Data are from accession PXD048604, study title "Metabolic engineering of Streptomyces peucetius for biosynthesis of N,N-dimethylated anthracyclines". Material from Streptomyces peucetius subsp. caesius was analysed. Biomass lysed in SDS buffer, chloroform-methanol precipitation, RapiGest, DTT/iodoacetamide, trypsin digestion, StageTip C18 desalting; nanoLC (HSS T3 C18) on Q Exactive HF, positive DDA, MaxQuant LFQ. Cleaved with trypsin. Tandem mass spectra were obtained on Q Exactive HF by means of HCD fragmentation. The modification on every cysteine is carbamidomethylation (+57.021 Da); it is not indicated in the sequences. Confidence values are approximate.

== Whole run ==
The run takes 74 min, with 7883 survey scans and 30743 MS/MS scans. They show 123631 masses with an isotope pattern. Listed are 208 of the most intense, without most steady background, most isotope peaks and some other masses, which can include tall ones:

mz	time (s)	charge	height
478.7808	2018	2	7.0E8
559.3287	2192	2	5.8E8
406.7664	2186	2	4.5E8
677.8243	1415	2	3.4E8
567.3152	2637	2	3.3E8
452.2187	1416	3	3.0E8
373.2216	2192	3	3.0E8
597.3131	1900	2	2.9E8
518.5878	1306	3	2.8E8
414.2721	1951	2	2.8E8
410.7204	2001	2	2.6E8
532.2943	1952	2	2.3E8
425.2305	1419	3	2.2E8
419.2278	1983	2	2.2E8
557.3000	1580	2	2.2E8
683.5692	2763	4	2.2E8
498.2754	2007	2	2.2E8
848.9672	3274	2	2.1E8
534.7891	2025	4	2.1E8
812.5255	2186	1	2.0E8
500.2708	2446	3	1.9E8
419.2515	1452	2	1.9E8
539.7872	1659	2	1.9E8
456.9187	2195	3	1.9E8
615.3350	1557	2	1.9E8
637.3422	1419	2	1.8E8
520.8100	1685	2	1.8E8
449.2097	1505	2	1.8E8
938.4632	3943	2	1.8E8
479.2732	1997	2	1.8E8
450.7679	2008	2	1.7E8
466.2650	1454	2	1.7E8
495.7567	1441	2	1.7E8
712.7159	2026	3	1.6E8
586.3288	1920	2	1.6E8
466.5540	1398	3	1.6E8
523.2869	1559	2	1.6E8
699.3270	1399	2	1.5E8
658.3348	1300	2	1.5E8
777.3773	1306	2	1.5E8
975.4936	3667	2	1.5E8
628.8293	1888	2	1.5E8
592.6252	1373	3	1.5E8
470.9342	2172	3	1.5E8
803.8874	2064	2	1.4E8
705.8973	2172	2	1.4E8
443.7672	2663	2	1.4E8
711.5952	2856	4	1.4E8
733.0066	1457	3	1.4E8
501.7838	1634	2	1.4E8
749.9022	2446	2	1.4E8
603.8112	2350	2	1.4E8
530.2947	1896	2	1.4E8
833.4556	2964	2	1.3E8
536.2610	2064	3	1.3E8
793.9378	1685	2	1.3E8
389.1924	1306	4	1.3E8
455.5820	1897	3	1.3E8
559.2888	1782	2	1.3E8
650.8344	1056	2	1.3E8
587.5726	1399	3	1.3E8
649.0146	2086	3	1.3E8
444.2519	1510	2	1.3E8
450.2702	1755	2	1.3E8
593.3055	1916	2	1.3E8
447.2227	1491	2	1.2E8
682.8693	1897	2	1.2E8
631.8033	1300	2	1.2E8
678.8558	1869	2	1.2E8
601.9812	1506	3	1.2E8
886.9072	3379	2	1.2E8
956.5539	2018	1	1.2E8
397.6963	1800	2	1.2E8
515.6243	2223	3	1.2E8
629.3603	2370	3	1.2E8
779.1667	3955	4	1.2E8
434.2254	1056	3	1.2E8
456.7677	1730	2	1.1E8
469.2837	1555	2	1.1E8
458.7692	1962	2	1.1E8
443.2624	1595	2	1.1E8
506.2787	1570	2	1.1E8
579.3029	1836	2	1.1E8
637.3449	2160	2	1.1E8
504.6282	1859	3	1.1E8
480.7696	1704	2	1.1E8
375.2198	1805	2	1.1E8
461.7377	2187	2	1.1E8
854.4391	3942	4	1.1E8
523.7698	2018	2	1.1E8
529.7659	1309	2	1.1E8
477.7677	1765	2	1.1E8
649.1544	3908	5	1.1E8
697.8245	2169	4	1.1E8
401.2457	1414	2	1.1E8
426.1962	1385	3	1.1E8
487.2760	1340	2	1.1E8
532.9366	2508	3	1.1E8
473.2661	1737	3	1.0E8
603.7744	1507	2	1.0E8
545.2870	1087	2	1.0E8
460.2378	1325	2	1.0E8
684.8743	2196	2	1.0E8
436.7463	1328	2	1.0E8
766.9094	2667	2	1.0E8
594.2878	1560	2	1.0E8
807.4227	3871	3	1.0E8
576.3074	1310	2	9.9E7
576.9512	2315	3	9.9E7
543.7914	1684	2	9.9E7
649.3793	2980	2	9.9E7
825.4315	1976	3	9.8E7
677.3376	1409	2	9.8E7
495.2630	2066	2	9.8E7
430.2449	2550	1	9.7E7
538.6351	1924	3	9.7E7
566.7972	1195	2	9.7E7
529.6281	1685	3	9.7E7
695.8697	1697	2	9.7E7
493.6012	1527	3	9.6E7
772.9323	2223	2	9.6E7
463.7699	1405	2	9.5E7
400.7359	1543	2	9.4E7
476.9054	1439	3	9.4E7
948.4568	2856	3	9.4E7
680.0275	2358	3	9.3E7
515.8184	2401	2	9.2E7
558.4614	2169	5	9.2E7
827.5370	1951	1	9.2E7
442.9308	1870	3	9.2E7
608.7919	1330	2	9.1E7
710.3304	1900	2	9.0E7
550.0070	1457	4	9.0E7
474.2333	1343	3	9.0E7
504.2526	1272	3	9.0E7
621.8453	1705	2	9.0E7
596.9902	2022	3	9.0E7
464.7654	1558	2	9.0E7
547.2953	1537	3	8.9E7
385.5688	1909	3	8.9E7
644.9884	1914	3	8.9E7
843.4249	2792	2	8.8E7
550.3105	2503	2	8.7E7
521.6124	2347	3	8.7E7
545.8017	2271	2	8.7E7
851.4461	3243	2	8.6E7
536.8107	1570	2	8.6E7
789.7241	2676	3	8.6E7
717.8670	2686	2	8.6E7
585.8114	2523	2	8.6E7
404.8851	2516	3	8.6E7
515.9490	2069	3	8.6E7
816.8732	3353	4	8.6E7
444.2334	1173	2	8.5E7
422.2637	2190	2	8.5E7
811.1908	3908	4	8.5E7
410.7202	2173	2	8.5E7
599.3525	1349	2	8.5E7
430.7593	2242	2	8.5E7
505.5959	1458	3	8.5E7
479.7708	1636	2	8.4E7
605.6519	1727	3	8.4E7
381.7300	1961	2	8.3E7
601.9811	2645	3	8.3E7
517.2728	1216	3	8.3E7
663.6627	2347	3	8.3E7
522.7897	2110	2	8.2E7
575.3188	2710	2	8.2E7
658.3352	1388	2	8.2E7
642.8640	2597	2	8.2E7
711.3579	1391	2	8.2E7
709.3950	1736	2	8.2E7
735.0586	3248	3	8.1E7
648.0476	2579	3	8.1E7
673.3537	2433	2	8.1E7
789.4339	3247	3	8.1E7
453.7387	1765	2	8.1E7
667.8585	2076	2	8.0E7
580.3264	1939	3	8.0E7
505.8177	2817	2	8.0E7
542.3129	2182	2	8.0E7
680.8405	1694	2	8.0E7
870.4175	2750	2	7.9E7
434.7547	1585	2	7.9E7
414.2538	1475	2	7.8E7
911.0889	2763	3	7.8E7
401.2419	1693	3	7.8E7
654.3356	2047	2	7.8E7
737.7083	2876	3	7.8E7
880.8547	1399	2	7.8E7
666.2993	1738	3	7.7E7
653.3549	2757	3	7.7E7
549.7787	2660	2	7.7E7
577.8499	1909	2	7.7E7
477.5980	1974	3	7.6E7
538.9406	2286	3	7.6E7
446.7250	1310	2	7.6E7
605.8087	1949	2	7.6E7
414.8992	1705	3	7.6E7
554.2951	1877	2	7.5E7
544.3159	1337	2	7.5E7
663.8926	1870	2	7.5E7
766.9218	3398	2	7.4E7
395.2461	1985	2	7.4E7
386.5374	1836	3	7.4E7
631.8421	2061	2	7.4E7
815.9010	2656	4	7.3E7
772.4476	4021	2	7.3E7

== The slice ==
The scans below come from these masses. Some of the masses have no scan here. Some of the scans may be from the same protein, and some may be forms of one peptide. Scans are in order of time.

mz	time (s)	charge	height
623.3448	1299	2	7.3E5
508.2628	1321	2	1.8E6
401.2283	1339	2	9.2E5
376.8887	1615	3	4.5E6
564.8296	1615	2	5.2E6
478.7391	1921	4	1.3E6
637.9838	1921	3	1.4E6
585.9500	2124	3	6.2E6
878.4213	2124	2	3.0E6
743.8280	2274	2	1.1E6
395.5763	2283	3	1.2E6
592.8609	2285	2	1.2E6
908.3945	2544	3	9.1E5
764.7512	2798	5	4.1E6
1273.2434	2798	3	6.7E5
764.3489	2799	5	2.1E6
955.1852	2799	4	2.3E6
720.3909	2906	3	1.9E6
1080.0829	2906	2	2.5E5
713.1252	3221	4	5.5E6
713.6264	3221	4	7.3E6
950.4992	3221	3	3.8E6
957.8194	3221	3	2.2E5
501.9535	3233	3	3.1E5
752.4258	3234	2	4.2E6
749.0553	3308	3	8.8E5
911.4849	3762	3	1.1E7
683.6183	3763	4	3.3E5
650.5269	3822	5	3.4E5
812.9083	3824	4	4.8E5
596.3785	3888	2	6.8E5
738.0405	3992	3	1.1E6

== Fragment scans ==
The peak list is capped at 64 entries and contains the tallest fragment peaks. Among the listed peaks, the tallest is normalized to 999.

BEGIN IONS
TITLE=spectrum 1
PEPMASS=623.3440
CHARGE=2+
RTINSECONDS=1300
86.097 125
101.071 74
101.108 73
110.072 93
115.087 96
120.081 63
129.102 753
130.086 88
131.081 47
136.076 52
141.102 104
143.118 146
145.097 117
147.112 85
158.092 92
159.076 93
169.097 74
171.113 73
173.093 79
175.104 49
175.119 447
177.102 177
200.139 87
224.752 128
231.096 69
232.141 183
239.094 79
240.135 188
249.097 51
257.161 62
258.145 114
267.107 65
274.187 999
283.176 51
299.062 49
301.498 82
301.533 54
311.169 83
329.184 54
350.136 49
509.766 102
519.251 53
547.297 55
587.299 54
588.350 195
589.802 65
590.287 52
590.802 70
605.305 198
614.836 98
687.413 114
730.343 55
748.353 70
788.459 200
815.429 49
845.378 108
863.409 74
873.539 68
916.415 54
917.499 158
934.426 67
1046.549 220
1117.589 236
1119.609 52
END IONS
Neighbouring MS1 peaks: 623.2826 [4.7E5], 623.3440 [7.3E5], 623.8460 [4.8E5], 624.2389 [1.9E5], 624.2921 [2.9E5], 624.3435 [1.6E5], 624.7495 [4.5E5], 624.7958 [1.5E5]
Fragment annotation:
ion	m/z
a1	101.108
y1-NH3	158.092
y1	175.119
b2	200.139
b3-H2O	311.169
b3	329.184
y5	588.350
prec-NH3++	614.836
y6	687.413
y7	788.459
y8	917.499
y9	1046.549
y10	1117.589
Putative IDs:
#1 KAEETVTVVNR [98%]

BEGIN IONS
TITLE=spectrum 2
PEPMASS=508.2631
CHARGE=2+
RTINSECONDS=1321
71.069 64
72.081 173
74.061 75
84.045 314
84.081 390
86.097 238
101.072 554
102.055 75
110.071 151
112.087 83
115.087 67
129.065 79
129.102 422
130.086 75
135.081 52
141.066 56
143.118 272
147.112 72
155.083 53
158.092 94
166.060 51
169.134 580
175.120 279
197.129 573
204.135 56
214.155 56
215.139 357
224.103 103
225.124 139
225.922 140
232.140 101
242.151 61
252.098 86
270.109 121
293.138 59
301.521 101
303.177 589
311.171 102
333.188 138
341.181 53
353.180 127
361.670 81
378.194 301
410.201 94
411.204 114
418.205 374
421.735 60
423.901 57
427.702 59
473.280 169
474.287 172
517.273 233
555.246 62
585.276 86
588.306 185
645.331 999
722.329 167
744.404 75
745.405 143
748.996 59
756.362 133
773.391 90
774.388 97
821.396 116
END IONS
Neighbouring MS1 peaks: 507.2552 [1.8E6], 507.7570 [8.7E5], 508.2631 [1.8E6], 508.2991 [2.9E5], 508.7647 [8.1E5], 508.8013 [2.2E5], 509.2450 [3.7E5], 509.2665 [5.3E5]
Fragment annotation:
ion	m/z
immonium V	72.081
immonium E-H2O	84.045
immonium L/I	86.097
immonium Q	101.072
a1	102.055
immonium R-NH3	112.087
internal-GA	129.065
y1-NH3	158.092
y1	175.120
internal-LQ-CO	214.155
a2	215.139
b2-H2O	225.124
y2	232.140
internal-LQ	242.151
y3	303.177
b3-H2O	353.180
y8-H2O++	378.194
b4-H2O	410.201
y4	418.205
y5	517.273
y6	588.306
y7	645.331
y8-NH3	756.362
y8	773.391
Putative IDs:
#1 ELQGAVDAGR [99%]

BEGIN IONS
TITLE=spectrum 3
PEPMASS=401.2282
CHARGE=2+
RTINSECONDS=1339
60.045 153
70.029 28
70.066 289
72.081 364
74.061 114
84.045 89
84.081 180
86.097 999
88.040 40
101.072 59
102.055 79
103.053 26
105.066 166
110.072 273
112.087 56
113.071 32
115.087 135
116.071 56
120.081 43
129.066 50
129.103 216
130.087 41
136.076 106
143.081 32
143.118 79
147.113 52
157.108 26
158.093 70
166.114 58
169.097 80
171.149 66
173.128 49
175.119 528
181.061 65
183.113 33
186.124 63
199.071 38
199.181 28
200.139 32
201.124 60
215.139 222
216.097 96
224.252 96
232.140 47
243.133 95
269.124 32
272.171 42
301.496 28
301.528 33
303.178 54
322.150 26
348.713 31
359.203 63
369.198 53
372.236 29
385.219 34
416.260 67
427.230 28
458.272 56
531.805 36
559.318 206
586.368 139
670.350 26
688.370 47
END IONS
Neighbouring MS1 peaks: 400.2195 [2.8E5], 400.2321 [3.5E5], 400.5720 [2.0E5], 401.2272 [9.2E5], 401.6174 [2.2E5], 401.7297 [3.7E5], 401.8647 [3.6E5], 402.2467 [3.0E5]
Fragment annotation:
ion	m/z
immonium S	60.045
immonium P	70.066
immonium V	72.081
immonium T	74.061
immonium E-H2O	84.045
immonium L/I	86.097
immonium E	102.055
immonium R-NH3	112.087
y1	116.071
a2	215.139
b2	243.133
y2	272.171
y3	359.203
y4	458.272
y5	559.318
y6-H2O	670.350
y6	688.370
Putative IDs:
#1 IETVSRP [99%]

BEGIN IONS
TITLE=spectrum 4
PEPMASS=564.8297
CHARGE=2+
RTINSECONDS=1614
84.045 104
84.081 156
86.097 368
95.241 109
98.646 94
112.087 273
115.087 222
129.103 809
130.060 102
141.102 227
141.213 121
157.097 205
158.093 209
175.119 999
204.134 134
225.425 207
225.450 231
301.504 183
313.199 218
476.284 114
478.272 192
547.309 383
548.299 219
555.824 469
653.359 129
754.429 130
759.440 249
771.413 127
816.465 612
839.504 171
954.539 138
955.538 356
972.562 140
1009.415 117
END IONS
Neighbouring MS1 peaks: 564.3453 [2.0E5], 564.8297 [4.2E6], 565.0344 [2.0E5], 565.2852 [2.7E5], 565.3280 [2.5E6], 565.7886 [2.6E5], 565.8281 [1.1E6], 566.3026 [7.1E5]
Fragment annotation:
ion	m/z
immonium L/I	86.097
immonium R-NH3	112.087
a2	129.103
b2	157.097
y1-NH3	158.093
y1	175.119
b3	313.199
y4	476.284
y9-NH3++	478.272
prec-H2O++	555.824
b8	754.429
y7	759.440
y8	816.465
b10	954.539
y9-NH3	955.538
y9	972.562
Putative IDs:
#1 GVRGPSVTLSR [99%]

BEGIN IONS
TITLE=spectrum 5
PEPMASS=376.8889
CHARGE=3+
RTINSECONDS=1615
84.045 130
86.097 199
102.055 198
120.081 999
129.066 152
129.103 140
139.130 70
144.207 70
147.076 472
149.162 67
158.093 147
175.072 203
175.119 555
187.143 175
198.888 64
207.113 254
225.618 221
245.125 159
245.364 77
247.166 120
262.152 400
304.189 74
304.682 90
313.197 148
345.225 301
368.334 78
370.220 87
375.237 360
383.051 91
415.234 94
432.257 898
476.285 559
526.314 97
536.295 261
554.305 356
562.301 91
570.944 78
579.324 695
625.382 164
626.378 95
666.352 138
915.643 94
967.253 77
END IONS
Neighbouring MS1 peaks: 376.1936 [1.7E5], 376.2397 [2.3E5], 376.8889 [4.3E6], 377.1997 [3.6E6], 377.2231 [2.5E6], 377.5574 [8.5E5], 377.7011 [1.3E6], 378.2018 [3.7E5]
The same neutral mass as scan 4, at another charge and at about the same time. Recurring here: scan 4's b3, y1 and y4.
Fragment annotation:
ion	m/z
immonium L/I	86.097
a2	129.103
y1-NH3	158.093
y1	175.119
y2-NH3	245.125
y2	262.152
b3	313.197
b4	370.220
y3	375.237
y4	476.285
a6	526.314
b6-H2O	536.295
b6	554.305
Putative IDs:
#1 GVRGPSVTLSR [99%]

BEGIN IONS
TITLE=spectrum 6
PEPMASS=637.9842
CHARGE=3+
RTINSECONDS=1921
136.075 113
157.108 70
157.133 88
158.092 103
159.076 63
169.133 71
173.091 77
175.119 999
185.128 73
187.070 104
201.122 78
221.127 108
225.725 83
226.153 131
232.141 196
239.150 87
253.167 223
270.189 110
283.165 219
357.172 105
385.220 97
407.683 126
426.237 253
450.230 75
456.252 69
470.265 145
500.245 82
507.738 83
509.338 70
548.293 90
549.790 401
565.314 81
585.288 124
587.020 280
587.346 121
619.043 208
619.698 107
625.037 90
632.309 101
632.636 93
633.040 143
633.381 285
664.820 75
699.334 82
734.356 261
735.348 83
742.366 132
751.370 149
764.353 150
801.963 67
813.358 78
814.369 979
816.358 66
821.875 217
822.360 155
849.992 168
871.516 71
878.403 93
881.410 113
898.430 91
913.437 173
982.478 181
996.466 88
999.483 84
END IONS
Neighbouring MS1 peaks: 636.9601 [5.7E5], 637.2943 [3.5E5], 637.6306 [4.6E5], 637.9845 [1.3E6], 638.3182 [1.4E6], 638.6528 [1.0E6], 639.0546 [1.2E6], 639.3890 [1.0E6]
Fragment annotation:
ion	m/z
immonium Y	136.075
y1-H2O	157.108
y1-NH3	158.092
internal-DA-CO	159.076
y1	175.119
internal-DA	187.070
internal-VT	201.122
b2-NH3	253.167
b2	270.189
y4++	283.165
b3	385.220
b7++	407.683
b4	456.252
y8++	500.245
b9++	507.738
y4-NH3	548.293
y9++	549.790
y4	565.314
b5	585.288
prec-NH3+++	632.309
b6	699.334
y6-NH3	734.356
y6	751.370
y13++	764.353
y14-NH3++	813.358
b7	814.369
y14++	821.875
y7-NH3	881.410
y7	898.430
b8	913.437
y8-NH3	982.478
b9-H2O	996.466
y8	999.483
Putative IDs:
#1 LRDAENDVTFGEYARR [99%]

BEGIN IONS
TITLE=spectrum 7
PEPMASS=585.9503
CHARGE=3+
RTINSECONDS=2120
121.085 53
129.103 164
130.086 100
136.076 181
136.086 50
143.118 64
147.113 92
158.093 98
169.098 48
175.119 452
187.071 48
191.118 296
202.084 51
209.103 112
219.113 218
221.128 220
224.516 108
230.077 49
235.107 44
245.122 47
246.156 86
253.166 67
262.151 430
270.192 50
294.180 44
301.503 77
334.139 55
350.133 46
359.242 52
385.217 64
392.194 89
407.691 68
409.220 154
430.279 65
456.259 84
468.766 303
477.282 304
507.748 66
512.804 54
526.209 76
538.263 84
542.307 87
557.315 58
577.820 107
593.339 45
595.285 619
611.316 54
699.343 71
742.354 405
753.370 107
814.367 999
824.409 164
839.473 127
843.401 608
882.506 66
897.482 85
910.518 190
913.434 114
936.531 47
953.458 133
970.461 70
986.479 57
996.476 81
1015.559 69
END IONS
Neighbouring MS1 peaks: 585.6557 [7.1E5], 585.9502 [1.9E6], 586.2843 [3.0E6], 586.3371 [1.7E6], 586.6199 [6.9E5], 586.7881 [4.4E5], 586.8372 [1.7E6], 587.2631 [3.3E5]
Relative to scan 6, this peptide measures about 156.10 Da lighter. The peaks in common include scan 6's b3, b4, b6, b7, b7++, b8, b9++ and y1. Shifted by that mass: that scan's y4 to 409.220 (y3 here).
Fragment annotation:
ion	m/z
immonium Y	136.076
y1-NH3	158.093
y1	175.119
internal-DA	187.071
internal-ND-CO	202.084
internal-ND	230.077
internal-YA	235.107
y2	246.156
b2-NH3	253.166
b2	270.192
internal-FGE	334.139
internal-GEY	350.133
b3	385.217
y3-NH3	392.194
b7++	407.691
y3	409.220
b4	456.259
b9++	507.748
y4	538.263
y5	595.285
b6	699.343
y6	742.354
b7	814.367
y7	843.401
b8	913.434
b9-H2O	996.476
Putative IDs:
#1 LRDAENDVTFGEYAR [99%]

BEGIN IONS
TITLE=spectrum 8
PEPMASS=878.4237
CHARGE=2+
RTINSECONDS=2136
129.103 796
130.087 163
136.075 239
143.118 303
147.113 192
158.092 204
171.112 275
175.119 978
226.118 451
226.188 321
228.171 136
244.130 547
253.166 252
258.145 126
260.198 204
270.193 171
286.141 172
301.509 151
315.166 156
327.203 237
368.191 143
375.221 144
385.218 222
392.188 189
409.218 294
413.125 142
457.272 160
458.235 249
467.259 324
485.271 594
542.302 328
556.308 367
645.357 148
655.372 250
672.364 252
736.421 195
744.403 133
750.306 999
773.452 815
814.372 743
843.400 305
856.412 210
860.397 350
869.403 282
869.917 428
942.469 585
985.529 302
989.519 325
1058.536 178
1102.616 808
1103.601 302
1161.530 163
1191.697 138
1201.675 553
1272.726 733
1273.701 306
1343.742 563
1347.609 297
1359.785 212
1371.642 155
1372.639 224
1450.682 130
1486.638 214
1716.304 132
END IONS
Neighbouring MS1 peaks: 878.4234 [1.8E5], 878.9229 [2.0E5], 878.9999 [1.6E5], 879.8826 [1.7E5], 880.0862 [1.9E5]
Same neutral mass as scan 7, in a different charge state and at about the same time. Shared peaks include scan 7's b2, b3, b7, y1, y3 and y7.
Fragment annotation:
ion	m/z
immonium Y	136.075
y1-NH3	158.092
y1	175.119
b2-NH3	253.166
b2	270.193
b3-NH3	368.191
b3	385.218
y3-NH3	392.188
y3	409.218
b7	814.372
y7	843.400
prec-H2O++	869.403
prec-NH3++	869.917
y8	942.469
b12	1347.609
y12	1371.642
y12 M+1	1372.639
y13	1486.638
Putative IDs:
#1 LRDAENDVTFGEYAR [90%]

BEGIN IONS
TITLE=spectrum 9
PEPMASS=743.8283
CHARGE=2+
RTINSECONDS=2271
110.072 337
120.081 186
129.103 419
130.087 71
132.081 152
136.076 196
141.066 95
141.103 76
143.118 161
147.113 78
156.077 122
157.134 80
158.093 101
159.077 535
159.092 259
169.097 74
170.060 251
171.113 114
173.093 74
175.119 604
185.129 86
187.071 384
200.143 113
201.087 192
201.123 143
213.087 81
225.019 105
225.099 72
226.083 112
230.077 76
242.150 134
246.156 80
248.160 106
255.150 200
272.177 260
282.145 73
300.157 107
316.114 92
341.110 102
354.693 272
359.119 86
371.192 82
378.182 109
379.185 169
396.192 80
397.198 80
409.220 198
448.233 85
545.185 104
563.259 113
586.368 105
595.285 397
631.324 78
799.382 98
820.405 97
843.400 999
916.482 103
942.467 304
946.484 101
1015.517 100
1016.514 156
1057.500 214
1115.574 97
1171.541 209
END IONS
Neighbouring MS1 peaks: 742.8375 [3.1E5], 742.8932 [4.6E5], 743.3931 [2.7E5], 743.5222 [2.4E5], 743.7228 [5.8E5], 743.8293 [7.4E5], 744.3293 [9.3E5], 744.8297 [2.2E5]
Compared with scan 7, this peptide measures about 269.19 Da lighter. Shared peaks include scan 7's y1, y2, y3, y5 and y7. Moved by the same mass: scan 7's b4 to 187.071 (b2 here), b7 to 545.185 (b5 here).
Fragment annotation:
ion	m/z
immonium F	120.081
immonium Y	136.076
y1-NH3	158.093
a2	159.077
internal-AE-CO	173.093
y1	175.119
b2	187.071
internal-AE	201.087
internal-VT	201.123
internal-ND	230.077
y2	246.156
b3	316.114
internal-END-H2O	341.110
internal-END	359.119
y3	409.220
b5	545.185
y5	595.285
y7	843.400
y8	942.467
y9	1057.500
y10	1171.541
Putative IDs:
#1 DAENDVTFGEYAR [99%]

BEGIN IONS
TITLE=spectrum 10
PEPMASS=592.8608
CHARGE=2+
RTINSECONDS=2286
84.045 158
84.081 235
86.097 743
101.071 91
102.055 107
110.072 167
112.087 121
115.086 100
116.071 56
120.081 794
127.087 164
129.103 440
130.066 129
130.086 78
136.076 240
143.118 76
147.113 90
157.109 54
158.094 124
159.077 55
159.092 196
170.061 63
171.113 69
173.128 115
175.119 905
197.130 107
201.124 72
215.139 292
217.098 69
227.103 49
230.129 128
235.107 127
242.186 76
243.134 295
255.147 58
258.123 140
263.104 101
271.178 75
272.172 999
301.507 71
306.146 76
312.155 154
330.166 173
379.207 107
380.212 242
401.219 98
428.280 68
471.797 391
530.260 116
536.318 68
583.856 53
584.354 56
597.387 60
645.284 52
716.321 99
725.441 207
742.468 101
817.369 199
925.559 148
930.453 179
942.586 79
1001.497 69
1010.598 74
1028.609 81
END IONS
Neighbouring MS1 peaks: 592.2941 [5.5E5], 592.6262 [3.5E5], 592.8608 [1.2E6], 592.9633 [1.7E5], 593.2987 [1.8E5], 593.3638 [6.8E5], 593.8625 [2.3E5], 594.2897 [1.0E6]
Fragment annotation:
ion	m/z
immonium E-H2O	84.045
immonium L/I	86.097
immonium E	102.055
immonium R-NH3	112.087
y1-H2O	157.109
y1-NH3	158.094
y1	175.119
a2	215.139
b2	243.134
b3-H2O	312.155
b3	330.166
y8++	428.280
y9++	471.797
y10++	536.318
prec-H2O++	583.856
prec-H2O++ M+1	584.354
y5-NH3	597.387
y7-NH3	725.441
y7	742.468
y9-NH3	925.559
y9	942.586
b10	1010.598
Putative IDs:
#1 LESLGAAVLRR [90%]

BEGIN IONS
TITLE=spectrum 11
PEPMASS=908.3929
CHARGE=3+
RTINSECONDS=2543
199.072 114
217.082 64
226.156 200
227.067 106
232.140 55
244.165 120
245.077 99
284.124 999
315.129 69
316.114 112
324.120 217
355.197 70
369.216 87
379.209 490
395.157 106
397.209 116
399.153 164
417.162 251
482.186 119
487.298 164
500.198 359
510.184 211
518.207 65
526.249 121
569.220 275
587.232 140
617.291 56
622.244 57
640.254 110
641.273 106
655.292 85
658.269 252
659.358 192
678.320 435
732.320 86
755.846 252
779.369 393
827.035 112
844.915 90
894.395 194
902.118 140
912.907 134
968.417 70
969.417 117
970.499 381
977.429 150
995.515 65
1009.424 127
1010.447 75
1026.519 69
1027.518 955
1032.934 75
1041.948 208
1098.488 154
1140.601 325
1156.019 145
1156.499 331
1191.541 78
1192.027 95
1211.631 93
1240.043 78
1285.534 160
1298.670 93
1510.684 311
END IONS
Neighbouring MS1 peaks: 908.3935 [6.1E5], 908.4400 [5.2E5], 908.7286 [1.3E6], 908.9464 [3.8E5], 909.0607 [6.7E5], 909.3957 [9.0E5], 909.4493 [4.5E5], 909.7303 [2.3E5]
Fragment annotation:
ion	m/z
a2	217.082
internal-PK	226.156
b2-H2O	227.067
y2	232.140
b2	245.077
internal-DPA	284.124
internal-EGQ	315.129
internal-EEG	316.114
b3-H2O	324.120
internal-EPK	355.197
y3	379.209
b4-H2O	395.157
internal-PADL	397.209
internal-DPAD	399.153
b5-H2O	510.184
internal-PADLE	526.249
internal-PKEFD	617.291
b6	641.273
internal-PADLEE	655.292
y6	678.320
internal-PKEFDD	732.320
y13++	755.846
y7	779.369
y22+++	827.035
y8	894.395
y16++	912.907
y17-H2O++	968.417
y17++	977.429
y9	1009.424
y18-H2O++	1032.934
y18++	1041.948
y19++	1098.488
y10	1156.499
y22++	1240.043
y11	1285.534
y13	1510.684
Putative IDs:
#1 EDPADLEEGQEPKEFDDTPSDFGR [99%]

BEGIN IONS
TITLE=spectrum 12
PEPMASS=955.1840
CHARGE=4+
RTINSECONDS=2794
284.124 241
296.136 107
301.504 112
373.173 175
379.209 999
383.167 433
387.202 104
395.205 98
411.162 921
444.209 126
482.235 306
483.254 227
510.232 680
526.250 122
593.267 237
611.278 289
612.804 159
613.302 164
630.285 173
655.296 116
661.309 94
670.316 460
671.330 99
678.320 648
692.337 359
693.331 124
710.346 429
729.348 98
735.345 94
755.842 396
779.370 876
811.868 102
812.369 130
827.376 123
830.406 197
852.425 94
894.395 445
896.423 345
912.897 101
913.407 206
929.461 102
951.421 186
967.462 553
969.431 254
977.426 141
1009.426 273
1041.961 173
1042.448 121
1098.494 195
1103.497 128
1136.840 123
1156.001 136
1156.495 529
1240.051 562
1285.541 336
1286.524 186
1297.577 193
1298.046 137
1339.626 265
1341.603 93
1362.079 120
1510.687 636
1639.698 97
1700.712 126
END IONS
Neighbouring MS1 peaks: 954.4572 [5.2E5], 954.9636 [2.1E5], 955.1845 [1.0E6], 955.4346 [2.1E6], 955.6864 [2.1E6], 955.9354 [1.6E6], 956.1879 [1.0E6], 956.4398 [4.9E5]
Relative to scan 11, this peptide measures about 1094.55 Da heavier. The peaks in common include scan 11's y11, y13, y13++, y16++, y17++, y18++, y19++ and y22++. Moved by the same mass: scan 11's b2 to 1339.626 (b12 here).
Fragment annotation:
ion	m/z
internal-DPA	284.124
internal-TGH	296.136
internal-KED	373.173
y3	379.209
a4	383.167
internal-TVW	387.202
internal-TGHV	395.205
b4	411.162
internal-AKED	444.209
a5	482.235
internal-QEPK	483.254
b5	510.232
internal-PADLE	526.250
b6-H2O	593.267
b6	611.278
b11++	612.804
b11++ M+1	613.302
internal-PADLEE	655.296
b12-H2O++	661.309
b12++	670.316
y6	678.320
b7-H2O	692.337
b7	710.346
y13++	755.842
y7	779.370
b15++	811.868
b15++ M+1	812.369
y8	894.395
b8	896.423
y16++	912.897
b9	967.462
y17++	977.426
y9	1009.426
y18++	1041.961
y19++	1098.494
y29+++	1103.497
y20++	1156.001
y10	1156.495
y22++	1240.051
y11	1285.541
y23++	1297.577
b12	1339.626
y24++	1362.079
y13	1510.687
y14	1639.698
Putative IDs:
#1 DTGHVTVWAKEDPADLEEGQEPKEFDDTPSDFGR [99%]

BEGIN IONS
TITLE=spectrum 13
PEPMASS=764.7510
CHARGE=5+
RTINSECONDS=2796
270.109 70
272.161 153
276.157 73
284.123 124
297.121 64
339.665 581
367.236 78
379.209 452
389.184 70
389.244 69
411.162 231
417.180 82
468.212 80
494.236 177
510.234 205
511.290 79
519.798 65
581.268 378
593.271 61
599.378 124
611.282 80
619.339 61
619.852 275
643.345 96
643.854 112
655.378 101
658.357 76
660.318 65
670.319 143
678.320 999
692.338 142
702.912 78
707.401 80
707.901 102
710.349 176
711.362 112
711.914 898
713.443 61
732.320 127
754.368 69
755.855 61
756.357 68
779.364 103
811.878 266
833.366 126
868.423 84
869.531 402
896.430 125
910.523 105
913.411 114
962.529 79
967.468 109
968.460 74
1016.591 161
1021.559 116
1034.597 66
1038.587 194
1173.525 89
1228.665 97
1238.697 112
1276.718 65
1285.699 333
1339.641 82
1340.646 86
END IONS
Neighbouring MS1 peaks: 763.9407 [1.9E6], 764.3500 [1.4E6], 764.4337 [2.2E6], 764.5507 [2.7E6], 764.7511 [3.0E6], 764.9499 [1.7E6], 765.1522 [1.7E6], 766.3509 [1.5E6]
Fragment annotation:
ion	m/z
internal-DPA	284.123
y6++	339.665
y3	379.209
b4	411.162
y4	494.236
b5	510.234
y5	581.268
b6-H2O	593.271
b6	611.282
y6-H2O	660.318
b12++	670.319
y6	678.320
b7-H2O	692.338
b7	710.349
internal-PKEFDD	732.320
b14++	754.368
y13++	755.855
y13++ M+1	756.357
y7	779.364
b15++	811.878
b16++	868.423
b8	896.430
b9	967.468
b12	1339.641
b12 M+1	1340.646
Putative IDs:
#1 DTGHVTVWAKEDPADLEEGQEPKEFDDTPSDFGR at M+2 [85%]

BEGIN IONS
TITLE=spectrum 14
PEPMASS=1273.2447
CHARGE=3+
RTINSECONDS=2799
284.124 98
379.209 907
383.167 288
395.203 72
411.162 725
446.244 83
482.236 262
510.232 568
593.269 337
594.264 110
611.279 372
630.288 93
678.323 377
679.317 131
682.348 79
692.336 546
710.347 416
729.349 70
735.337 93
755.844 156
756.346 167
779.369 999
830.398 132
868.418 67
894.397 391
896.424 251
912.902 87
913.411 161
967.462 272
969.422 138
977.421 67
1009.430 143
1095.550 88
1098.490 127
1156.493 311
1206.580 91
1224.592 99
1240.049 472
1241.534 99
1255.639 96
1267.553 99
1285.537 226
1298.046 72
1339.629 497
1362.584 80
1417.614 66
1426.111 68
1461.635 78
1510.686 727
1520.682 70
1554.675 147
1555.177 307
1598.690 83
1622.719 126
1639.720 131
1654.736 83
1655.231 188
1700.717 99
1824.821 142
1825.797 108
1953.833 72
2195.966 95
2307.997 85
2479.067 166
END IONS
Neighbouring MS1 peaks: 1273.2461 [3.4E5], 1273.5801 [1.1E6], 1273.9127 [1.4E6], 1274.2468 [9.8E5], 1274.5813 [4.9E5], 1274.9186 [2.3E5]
Same neutral mass as scan 12, in a different charge state and at about the same time. Recurring here: that scan's y11, y13, y13++, y14, y16++, y17++, y19++ and y22++.
Fragment annotation:
ion	m/z
internal-DPA	284.124
y3	379.209
a4	383.167
internal-TGHV	395.203
b4	411.162
a5	482.236
b5	510.232
b6-H2O	593.269
b6	611.279
y6	678.323
a7	682.348
b7-H2O	692.336
b7	710.347
y13++	755.844
y13++ M+1	756.346
y7	779.369
b16++	868.418
y8	894.397
b8	896.424
y16++	912.902
y16++ M+1	913.411
b9	967.462
y17++	977.421
y9	1009.430
b10	1095.550
y19++	1098.490
y10	1156.493
b11-H2O	1206.580
b11	1224.592
y22++	1240.049
prec-NH3+++	1267.553
y11	1285.537
b12	1339.629
y25-NH3++	1417.614
y25++	1426.111
y26++	1461.635
y13	1510.686
y27++	1554.675
y27++ M+1	1555.177
b15	1622.719
y14	1639.720
y29++	1654.736
y29++ M+1	1655.231
y16	1824.821
y17	1953.833
y19	2195.966
b21	2307.997
y22	2479.067
Putative IDs:
#1 DTGHVTVWAKEDPADLEEGQEPKEFDDTPSDFGR [99%]

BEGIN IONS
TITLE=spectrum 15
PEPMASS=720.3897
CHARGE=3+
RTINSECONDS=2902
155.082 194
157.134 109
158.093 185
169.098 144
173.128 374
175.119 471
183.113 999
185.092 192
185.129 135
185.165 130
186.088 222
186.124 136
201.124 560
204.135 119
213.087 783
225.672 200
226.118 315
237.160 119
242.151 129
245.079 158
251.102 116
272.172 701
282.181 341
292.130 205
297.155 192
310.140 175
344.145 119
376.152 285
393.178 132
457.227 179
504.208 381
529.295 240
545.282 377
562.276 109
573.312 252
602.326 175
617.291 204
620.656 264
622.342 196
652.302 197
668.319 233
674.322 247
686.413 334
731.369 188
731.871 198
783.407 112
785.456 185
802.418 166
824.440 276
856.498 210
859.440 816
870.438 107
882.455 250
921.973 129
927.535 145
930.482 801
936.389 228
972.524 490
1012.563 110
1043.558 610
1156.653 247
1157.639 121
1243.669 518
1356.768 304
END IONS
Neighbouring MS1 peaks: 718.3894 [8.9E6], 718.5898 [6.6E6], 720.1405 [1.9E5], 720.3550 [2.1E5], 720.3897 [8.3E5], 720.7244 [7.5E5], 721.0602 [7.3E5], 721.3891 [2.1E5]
Fragment annotation:
ion	m/z
internal-LA-CO	157.134
y1-NH3	158.093
a2	173.128
y1	175.119
b2-H2O	183.113
internal-PD-CO	185.092
internal-LA	185.129
internal-GQ	186.088
internal-GK	186.124
b2	201.124
internal-PD	213.087
internal-QL	242.151
b3-H2O	282.181
internal-YQ	292.130
internal-PDY	376.152
internal-PDYQ	504.208
y5	545.282
internal-PDYQL	617.291
y17+++	620.656
y12++	622.342
y6	674.322
y7	802.418
y15++	824.440
y8	859.440
y17-NH3++	921.973
y17++	930.482
y9	972.524
y10	1043.558
y11	1156.653
y12	1243.669
y13	1356.768
Putative IDs:
#1 VTVPDYQLSLAIGKEGQNAR [99%]

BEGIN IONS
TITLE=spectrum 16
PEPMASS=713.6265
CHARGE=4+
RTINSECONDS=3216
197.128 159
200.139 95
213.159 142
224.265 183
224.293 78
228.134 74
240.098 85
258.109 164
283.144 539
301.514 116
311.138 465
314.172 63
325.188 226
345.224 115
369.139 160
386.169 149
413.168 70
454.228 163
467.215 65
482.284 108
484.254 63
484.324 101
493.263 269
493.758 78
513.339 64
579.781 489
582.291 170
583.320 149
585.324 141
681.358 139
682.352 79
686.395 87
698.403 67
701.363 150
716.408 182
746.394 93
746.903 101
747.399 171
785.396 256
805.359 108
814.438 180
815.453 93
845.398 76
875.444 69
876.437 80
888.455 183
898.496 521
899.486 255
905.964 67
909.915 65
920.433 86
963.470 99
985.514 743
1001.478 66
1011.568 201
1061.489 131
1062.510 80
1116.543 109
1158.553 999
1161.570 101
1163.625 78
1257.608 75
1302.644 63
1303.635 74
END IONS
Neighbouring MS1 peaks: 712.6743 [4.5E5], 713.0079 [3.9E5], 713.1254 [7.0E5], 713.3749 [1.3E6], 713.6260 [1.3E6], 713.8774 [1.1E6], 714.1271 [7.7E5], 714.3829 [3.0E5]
Fragment annotation:
ion	m/z
internal-LEA	314.172
internal-PVQ	325.188
y3	345.224
internal-QEQ	386.169
internal-PGEE	413.168
b4-H2O	454.228
y4	482.284
y10++	579.781
internal-PVQEQ	582.291
y5	583.320
b5	585.324
internal-PVQEQV	681.358
y6	746.394
y6 M+1	747.399
b7	785.396
y7	875.444
b8	898.496
b9	1011.568
y9	1061.489
y10	1158.553
y11	1257.608
y23-NH3++	1302.644
Putative IDs:
#1 LDDKLEAILPVQEQVPGEEYTHGLR at M+2 [98%]

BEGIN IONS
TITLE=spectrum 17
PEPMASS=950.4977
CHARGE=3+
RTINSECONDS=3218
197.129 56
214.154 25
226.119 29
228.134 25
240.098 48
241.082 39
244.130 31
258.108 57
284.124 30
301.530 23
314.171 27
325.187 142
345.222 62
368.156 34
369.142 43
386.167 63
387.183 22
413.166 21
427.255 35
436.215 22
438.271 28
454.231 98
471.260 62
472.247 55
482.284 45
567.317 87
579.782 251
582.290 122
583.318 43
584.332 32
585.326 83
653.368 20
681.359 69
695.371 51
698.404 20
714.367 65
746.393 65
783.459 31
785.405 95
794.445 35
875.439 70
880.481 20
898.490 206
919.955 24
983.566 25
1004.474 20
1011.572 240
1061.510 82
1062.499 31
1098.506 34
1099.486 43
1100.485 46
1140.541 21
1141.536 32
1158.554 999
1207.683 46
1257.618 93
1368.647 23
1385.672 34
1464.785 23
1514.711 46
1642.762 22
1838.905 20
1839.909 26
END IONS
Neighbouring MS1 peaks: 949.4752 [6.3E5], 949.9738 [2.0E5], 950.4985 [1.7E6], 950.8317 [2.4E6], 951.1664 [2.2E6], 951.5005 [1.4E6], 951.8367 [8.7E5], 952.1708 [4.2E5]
Fragment annotation:
ion	m/z
internal-PV	197.129
internal-VQ	228.134
internal-QE-H2O	240.098
internal-DK	244.130
internal-QE	258.108
internal-PGE	284.124
internal-LEA	314.171
internal-PVQ	325.187
y3	345.222
internal-QEQ-H2O	368.156
internal-QEQ	386.167
internal-PGEE	413.166
internal-LEAI	427.255
internal-LPVQ	438.271
b4-H2O	454.231
b4	472.247
y4	482.284
b5-H2O	567.317
y10++	579.782
internal-PVQEQ	582.290
b5	585.326
internal-PVQEQV	681.359
b6	714.367
y6	746.393
b7	785.405
y7	875.439
b8-H2O	880.481
b8	898.490
y16++	919.955
y8	1004.474
b9	1011.572
y9	1061.510
y10-H2O	1140.541
y10-NH3	1141.536
y10	1158.554
b11	1207.683
y11	1257.618
y12-NH3	1368.647
y12	1385.672
b13	1464.785
y13	1514.711
y14	1642.762
y16	1838.905
y16 M+1	1839.909
Putative IDs:
#1 LDDKLEAILPVQEQVPGEEYTHGLR [99%]

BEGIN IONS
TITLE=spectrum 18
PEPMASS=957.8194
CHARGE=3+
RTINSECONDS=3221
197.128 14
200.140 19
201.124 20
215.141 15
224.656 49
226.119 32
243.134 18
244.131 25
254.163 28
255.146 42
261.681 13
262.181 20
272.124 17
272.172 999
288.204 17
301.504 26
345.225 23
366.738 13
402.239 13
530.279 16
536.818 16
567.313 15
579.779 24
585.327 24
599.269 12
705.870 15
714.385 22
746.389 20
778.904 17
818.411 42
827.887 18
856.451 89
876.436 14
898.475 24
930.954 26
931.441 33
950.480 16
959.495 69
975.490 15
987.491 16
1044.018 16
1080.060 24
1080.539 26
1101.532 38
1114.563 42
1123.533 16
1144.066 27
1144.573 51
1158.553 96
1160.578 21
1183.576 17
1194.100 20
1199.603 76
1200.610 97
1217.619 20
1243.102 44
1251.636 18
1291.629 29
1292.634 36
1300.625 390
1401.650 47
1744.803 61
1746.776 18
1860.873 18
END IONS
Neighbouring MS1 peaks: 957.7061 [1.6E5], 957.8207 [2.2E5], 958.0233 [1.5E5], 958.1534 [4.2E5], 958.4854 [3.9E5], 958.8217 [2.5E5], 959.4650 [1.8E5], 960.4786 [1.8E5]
Fragment annotation:
ion	m/z
a2	201.124
y2	288.204
y3	345.225
b5-H2O	567.313
y10++	579.779
b5	585.327
y6	746.389
b8	898.475
y16++	930.954
y17++	987.491
y18++	1044.018
y20++	1144.066
y20++ M+1	1144.573
y10	1158.553
y21++	1200.610
b23++	1292.634
y15-NH3	1746.776
y16	1860.873
Putative IDs:
#1 LDDKLEAILPVQEQVPGEEYTHGLR, carrying a sodium ion in place of a proton (+21.982 Da) at an undetermined site [40%]

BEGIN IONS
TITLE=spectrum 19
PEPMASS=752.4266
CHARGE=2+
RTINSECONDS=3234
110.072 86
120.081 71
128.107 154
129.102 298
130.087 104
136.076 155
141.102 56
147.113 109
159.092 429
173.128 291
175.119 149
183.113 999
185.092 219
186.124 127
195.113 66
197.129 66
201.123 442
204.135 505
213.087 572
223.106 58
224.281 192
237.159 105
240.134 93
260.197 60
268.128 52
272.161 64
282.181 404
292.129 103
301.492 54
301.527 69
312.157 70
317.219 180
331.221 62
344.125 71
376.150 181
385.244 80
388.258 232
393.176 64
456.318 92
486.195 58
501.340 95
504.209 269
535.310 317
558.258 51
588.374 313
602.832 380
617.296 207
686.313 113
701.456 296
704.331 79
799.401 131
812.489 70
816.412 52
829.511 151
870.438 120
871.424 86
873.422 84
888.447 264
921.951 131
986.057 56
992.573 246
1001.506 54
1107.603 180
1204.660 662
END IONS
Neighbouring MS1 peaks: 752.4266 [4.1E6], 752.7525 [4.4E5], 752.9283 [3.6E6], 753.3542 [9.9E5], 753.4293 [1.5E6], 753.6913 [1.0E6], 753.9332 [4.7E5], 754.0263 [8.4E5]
Against scan 15, the neutral mass is about 655.31 Da lighter. Shared peaks include scan 15's b2. Shifted by that mass: scan 15's y7 to 147.113 (y1 here), y8 to 204.135 (y2 here), y9 to 317.219 (y3 here), y10 to 388.258 (y4 here), y11 to 501.340 (y5 here).
Fragment annotation:
ion	m/z
y1-H2O	129.102
y1-NH3	130.087
immonium Y	136.076
y1	147.113
a2	173.128
b2-H2O	183.113
internal-PD-CO	185.092
y2-H2O	186.124
internal-VP	197.129
b2	201.123
y2	204.135
internal-PD	213.087
internal-SLA	272.161
b3-H2O	282.181
internal-YQ	292.129
internal-VPD	312.157
y3	317.219
internal-PDY	376.150
internal-LSLA	385.244
y4	388.258
y5	501.340
internal-PDYQ	504.209
y6	588.374
y11++	602.832
internal-PDYQL	617.296
y7	701.456
y8-NH3	812.489
y8	829.511
y9	992.573
y10	1107.603
y11	1204.660
Putative IDs:
#1 VTVPDYQLSLAIGK [99%]

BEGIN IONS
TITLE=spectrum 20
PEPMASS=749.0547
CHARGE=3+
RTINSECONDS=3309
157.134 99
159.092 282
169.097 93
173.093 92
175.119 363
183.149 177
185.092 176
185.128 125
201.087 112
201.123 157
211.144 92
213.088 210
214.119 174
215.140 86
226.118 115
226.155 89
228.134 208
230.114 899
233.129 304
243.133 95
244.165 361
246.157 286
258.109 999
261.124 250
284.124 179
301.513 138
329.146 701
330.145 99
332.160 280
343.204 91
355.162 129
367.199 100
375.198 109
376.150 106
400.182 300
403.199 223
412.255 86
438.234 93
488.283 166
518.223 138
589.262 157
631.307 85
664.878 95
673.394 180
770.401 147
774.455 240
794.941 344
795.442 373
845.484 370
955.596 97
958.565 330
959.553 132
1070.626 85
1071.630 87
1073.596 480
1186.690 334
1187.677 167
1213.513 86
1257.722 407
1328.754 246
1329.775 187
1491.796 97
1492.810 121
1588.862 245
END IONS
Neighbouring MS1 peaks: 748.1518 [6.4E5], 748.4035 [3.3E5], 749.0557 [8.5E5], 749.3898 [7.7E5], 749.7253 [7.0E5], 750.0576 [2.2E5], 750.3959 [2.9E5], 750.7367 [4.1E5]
Fragment annotation: no ion series assigned
Putative IDs: unknown

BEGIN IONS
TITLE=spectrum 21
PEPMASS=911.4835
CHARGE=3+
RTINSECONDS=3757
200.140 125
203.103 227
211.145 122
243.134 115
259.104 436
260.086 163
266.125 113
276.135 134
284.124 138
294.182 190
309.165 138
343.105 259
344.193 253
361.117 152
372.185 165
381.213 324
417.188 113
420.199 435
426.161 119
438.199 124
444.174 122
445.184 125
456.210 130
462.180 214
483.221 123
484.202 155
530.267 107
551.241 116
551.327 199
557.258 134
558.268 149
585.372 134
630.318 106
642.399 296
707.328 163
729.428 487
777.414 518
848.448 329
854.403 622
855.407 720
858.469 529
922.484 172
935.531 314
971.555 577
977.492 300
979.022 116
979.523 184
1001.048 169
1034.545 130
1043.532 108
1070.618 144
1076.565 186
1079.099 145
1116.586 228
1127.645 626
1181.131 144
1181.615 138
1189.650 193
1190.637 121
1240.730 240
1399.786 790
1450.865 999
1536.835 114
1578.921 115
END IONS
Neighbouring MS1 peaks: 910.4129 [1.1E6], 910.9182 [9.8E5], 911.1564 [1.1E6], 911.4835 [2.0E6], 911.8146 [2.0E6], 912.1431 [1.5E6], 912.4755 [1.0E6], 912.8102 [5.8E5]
Fragment annotation:
ion	m/z
b2	203.103
internal-SGD	260.086
internal-PGHQ	420.199
b5-H2O	444.174
b5	462.180
b6-H2O	557.258
y5	585.372
y6	642.399
y7	729.428
y8	858.469
y18++	935.531
y9	971.555
y19++	1001.048
y10	1070.618
y21++	1079.099
y11	1127.645
y12	1240.730
y14	1450.865
y15	1578.921
Putative IDs:
#1 TTSGDIGVMPGHQPLLGVLESGPVTIR at M+1 [90%]

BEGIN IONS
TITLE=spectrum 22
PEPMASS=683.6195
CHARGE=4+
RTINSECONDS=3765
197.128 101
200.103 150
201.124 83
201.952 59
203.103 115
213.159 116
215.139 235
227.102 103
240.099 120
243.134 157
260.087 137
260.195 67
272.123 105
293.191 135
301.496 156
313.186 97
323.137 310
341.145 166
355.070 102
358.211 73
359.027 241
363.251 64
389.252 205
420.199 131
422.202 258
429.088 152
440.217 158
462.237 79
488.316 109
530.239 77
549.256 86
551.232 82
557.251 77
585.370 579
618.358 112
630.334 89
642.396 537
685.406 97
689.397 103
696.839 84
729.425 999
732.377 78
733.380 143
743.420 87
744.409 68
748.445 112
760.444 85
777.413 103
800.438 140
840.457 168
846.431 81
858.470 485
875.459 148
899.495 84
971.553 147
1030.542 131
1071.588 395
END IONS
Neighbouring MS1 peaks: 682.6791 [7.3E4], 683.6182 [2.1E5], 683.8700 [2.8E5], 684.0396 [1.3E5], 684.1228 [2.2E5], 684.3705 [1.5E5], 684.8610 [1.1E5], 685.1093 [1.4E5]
Fragment annotation:
ion	m/z
internal-PV	197.128
internal-VT	201.124
b2	203.103
internal-VL	213.159
internal-TI	215.139
internal-LE	243.134
internal-SGD	260.087
b3-H2O	272.123
y5++	293.191
y6-NH3++	313.186
y3	389.252
internal-PGHQ	420.199
y4	488.316
b6-H2O	557.251
y5	585.370
internal-PGHQPL	630.334
y6	642.396
y7	729.425
y8-H2O	840.457
y8	858.470
y9	971.553
Putative IDs:
#1 TTSGDIGVMPGHQPLLGVLESGPVTIR [90%]

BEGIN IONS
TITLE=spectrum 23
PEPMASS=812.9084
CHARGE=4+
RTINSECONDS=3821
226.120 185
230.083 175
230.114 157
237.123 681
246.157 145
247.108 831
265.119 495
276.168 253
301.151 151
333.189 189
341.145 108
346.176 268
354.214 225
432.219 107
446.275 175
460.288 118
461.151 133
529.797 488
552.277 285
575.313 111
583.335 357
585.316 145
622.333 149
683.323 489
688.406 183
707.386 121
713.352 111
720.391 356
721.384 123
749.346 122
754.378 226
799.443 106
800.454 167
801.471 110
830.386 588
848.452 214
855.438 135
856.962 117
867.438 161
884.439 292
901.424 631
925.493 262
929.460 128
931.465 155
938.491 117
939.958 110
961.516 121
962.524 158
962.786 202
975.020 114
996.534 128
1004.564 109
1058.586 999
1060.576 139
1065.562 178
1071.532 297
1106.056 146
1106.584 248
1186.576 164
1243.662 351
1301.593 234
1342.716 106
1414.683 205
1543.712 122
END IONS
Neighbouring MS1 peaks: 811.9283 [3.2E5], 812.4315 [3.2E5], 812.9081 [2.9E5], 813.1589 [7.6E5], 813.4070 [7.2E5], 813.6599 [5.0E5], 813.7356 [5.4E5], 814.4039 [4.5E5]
Fragment annotation:
ion	m/z
internal-QP	226.120
a2	237.123
y2	246.157
b2-H2O	247.108
b2	265.119
y3	333.189
b3-H2O	346.176
y4	446.275
internal-TDED	461.151
y9++	529.797
y5	583.335
y10-NH3++	585.316
y11++	622.333
y13++	707.386
y6	720.391
y15++	799.443
y7	848.452
y16++	856.962
y17++	925.493
y8	961.516
y18++	975.020
y9	1058.586
y20++	1106.056
y11	1243.662
y12	1342.716
Putative IDs:
#1 YTVTDEDTLDFVHDLAAVGQPLQHHLSAR [99%]
Likely interfering peptide: ASAAELEPQKIDDGLAFMFETR (3+, m/z 813.74): b3 230.114, y2 276.168, b4 301.151, y4 552.277, y5 683.323, y6 830.386, y7 901.424, y9 1071.532

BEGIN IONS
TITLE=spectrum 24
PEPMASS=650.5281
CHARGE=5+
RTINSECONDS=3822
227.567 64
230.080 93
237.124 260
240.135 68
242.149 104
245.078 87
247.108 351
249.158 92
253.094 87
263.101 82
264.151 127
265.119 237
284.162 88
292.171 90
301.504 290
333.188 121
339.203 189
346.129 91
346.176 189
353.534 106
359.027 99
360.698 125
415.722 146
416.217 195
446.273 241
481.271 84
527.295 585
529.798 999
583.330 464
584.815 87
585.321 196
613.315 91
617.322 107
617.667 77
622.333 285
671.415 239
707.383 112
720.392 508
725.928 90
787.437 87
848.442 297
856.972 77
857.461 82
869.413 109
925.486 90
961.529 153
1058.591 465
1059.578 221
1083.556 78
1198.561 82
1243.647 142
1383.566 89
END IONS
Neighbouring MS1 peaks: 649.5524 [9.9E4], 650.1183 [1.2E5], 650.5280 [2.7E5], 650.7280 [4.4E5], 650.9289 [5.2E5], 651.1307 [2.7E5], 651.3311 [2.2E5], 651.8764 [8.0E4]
Same neutral mass as scan 23, in a different charge state and at about the same time. The peaks in common include scan 23's y8, y9, y9++, y11, y11++, y13++, y16++ and y17++.
Fragment annotation:
ion	m/z
a2	237.124
internal-LQ	242.149
internal-DE	245.078
b2-H2O	247.108
internal-HD	253.094
internal-DF	263.101
b2	265.119
y5++	292.171
y3	333.188
internal-QPL	339.203
b3-H2O	346.176
y9+++	353.534
y6++	360.698
y7-H2O++	415.722
y7-NH3++	416.217
y4	446.273
y8++	481.271
y9++	529.798
y5	583.330
y10-H2O++	584.815
y10-NH3++	585.321
y17+++	617.322
y11++	622.333
y13++	707.383
y6	720.392
y7	848.442
y16++	856.972
y17++	925.486
y8	961.529
y9	1058.591
y11	1243.647
Putative IDs:
#1 YTVTDEDTLDFVHDLAAVGQPLQHHLSAR [90%]

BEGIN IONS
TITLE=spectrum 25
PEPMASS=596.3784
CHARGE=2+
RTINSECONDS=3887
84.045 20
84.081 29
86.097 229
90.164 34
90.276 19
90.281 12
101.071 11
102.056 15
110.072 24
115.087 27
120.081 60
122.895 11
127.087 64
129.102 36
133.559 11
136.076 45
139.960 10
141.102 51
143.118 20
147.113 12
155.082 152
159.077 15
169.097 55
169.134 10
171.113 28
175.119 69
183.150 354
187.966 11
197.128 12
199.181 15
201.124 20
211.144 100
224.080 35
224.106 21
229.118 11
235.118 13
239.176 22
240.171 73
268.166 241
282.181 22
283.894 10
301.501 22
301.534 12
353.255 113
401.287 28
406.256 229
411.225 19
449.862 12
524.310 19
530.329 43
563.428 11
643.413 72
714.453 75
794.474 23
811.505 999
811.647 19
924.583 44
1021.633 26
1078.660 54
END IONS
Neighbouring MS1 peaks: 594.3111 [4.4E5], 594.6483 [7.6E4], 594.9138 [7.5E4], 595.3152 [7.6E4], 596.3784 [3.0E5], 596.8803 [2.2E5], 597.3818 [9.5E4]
Fragment annotation:
ion	m/z
immonium E-H2O	84.045
immonium L/I	86.097
immonium E	102.056
internal-GP-CO	127.087
internal-PA-CO	141.102
a2	143.118
internal-GP	155.082
internal-PA	169.097
b2	171.113
y1	175.119
internal-PL-CO	183.150
internal-PL	211.144
a3	240.171
b3	268.166
internal-LPA	282.181
y3	401.287
y7++	406.256
internal-PALE	411.225
internal-PALEL	524.310
y4	530.329
y5	643.413
y6	714.453
y7-NH3	794.474
y7	811.505
y8	924.583
y9	1021.633
y10	1078.660
Putative IDs:
#1 IGPLPALELIR [99%]

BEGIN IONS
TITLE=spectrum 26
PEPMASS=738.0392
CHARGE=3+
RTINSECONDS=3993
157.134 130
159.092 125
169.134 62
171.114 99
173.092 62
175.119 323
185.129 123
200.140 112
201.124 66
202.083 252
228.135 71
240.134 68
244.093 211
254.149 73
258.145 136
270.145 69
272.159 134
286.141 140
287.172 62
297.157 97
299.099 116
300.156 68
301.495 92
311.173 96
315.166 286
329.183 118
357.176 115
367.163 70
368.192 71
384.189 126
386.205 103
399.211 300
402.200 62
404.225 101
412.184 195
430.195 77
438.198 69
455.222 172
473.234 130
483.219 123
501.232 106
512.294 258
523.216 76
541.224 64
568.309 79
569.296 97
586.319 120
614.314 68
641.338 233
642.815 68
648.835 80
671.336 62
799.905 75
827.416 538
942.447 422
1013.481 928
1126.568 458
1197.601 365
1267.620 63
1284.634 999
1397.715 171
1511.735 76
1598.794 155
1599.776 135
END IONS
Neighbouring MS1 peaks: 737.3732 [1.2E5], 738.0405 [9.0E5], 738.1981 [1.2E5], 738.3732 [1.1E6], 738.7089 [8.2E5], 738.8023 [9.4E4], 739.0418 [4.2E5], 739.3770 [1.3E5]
Fragment annotation:
ion	m/z
internal-AI-CO	157.134
immonium W	159.092
internal-GI	171.114
y1	175.119
internal-AI	185.129
internal-NI-CO	200.140
internal-IS	201.124
internal-SN	202.083
internal-NI	228.135
b3-H2O	240.134
internal-GDA	244.093
internal-AIS-H2O	254.149
b3	258.145
internal-AIS	272.159
internal-IGD	286.141
a4	287.172
b4-H2O	297.157
internal-DAI	300.156
b4	315.166
internal-IGDA	357.176
internal-AISN	386.205
y3	399.211
a5	402.200
b5-H2O	412.184
b5	430.195
a6	473.234
b6-H2O	483.219
b6	501.232
y4	512.294
a7	586.319
b7	614.314
y5	641.338
y11++	642.815
y14++	799.905
y6	827.416
y7	942.447
y8	1013.481
y9	1126.568
y10	1197.601
y11-NH3	1267.620
y11	1284.634
y12	1397.715
y14	1598.794
Putative IDs:
#1 SGIGDAISNISAIADWELSHR [99%]

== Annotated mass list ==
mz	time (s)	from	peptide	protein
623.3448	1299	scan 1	KAEETVTVVNR	AAA family ATPase (A0ABY6IAZ2)
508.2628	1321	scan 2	ELQGAVDAGR	AAA family ATPase (A0ABY6IAZ2)
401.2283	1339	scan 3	IETVSRP	-
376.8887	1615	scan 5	GVRGPSVTLSR	nusA
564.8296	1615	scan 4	GVRGPSVTLSR	nusA
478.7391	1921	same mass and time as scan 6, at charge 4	LRDAENDVTFGEYARR	nusA
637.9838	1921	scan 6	LRDAENDVTFGEYARR	nusA
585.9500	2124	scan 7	LRDAENDVTFGEYAR	nusA
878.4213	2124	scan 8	LRDAENDVTFGEYAR	nusA
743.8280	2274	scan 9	DAENDVTFGEYAR	nusA
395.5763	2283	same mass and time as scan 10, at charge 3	LESLGAAVLRR	-
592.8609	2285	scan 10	LESLGAAVLRR	-
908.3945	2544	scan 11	EDPADLEEGQEPKEFDDTPSDFGR	nusA
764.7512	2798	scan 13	DTGHVTVWAKEDPADLEEGQEPKEFDDTPSDFGR at M+2	nusA
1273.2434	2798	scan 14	DTGHVTVWAKEDPADLEEGQEPKEFDDTPSDFGR	nusA
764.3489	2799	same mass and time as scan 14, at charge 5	DTGHVTVWAKEDPADLEEGQEPKEFDDTPSDFGR	nusA
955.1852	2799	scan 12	DTGHVTVWAKEDPADLEEGQEPKEFDDTPSDFGR	nusA
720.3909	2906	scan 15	VTVPDYQLSLAIGKEGQNAR	nusA
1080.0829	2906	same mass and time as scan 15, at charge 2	VTVPDYQLSLAIGKEGQNAR	nusA
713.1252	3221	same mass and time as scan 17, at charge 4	LDDKLEAILPVQEQVPGEEYTHGLR	nusA
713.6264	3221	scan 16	LDDKLEAILPVQEQVPGEEYTHGLR at M+2	nusA
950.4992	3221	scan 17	LDDKLEAILPVQEQVPGEEYTHGLR	nusA
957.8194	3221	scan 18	LDDKLEAILPVQEQVPGEEYTHGLR and a sodium ion in place of a proton (+21.982 Da), position not fixed by the fragments (only a guess)	nusA, if the peptide is right
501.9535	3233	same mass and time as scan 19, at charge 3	VTVPDYQLSLAIGK	nusA
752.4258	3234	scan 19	VTVPDYQLSLAIGK	nusA
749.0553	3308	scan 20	no label	-
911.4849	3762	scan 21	TTSGDIGVMPGHQPLLGVLESGPVTIR at M+1	-
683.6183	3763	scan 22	TTSGDIGVMPGHQPLLGVLESGPVTIR	-
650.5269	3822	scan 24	YTVTDEDTLDFVHDLAAVGQPLQHHLSAR	-
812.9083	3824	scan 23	YTVTDEDTLDFVHDLAAVGQPLQHHLSAR	-
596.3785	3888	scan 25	IGPLPALELIR	AAA family ATPase (A0ABY6IAZ2)
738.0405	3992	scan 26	SGIGDAISNISAIADWELSHR	-

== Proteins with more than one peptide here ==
- Scans 1, 2 and 25: 3 peptides of AAA family ATPase (OGH68_23470, A0ABY6IAZ2). These scans cover residues 65-75, 312-322 and 353-362 of its 409 residues.
- Scans 4, 5, 6, 7, 8, 9, 11, 12, 13, 14, 15, 16, 17 and 19: 9 peptides of Transcription termination/antitermination protein NusA (nusA, A0ABY6IFQ4). These scans cover residues 51-84, 98-113, 135-159, 170-180 and 289-308 of its 331 residues. Scan 18 may belong here too.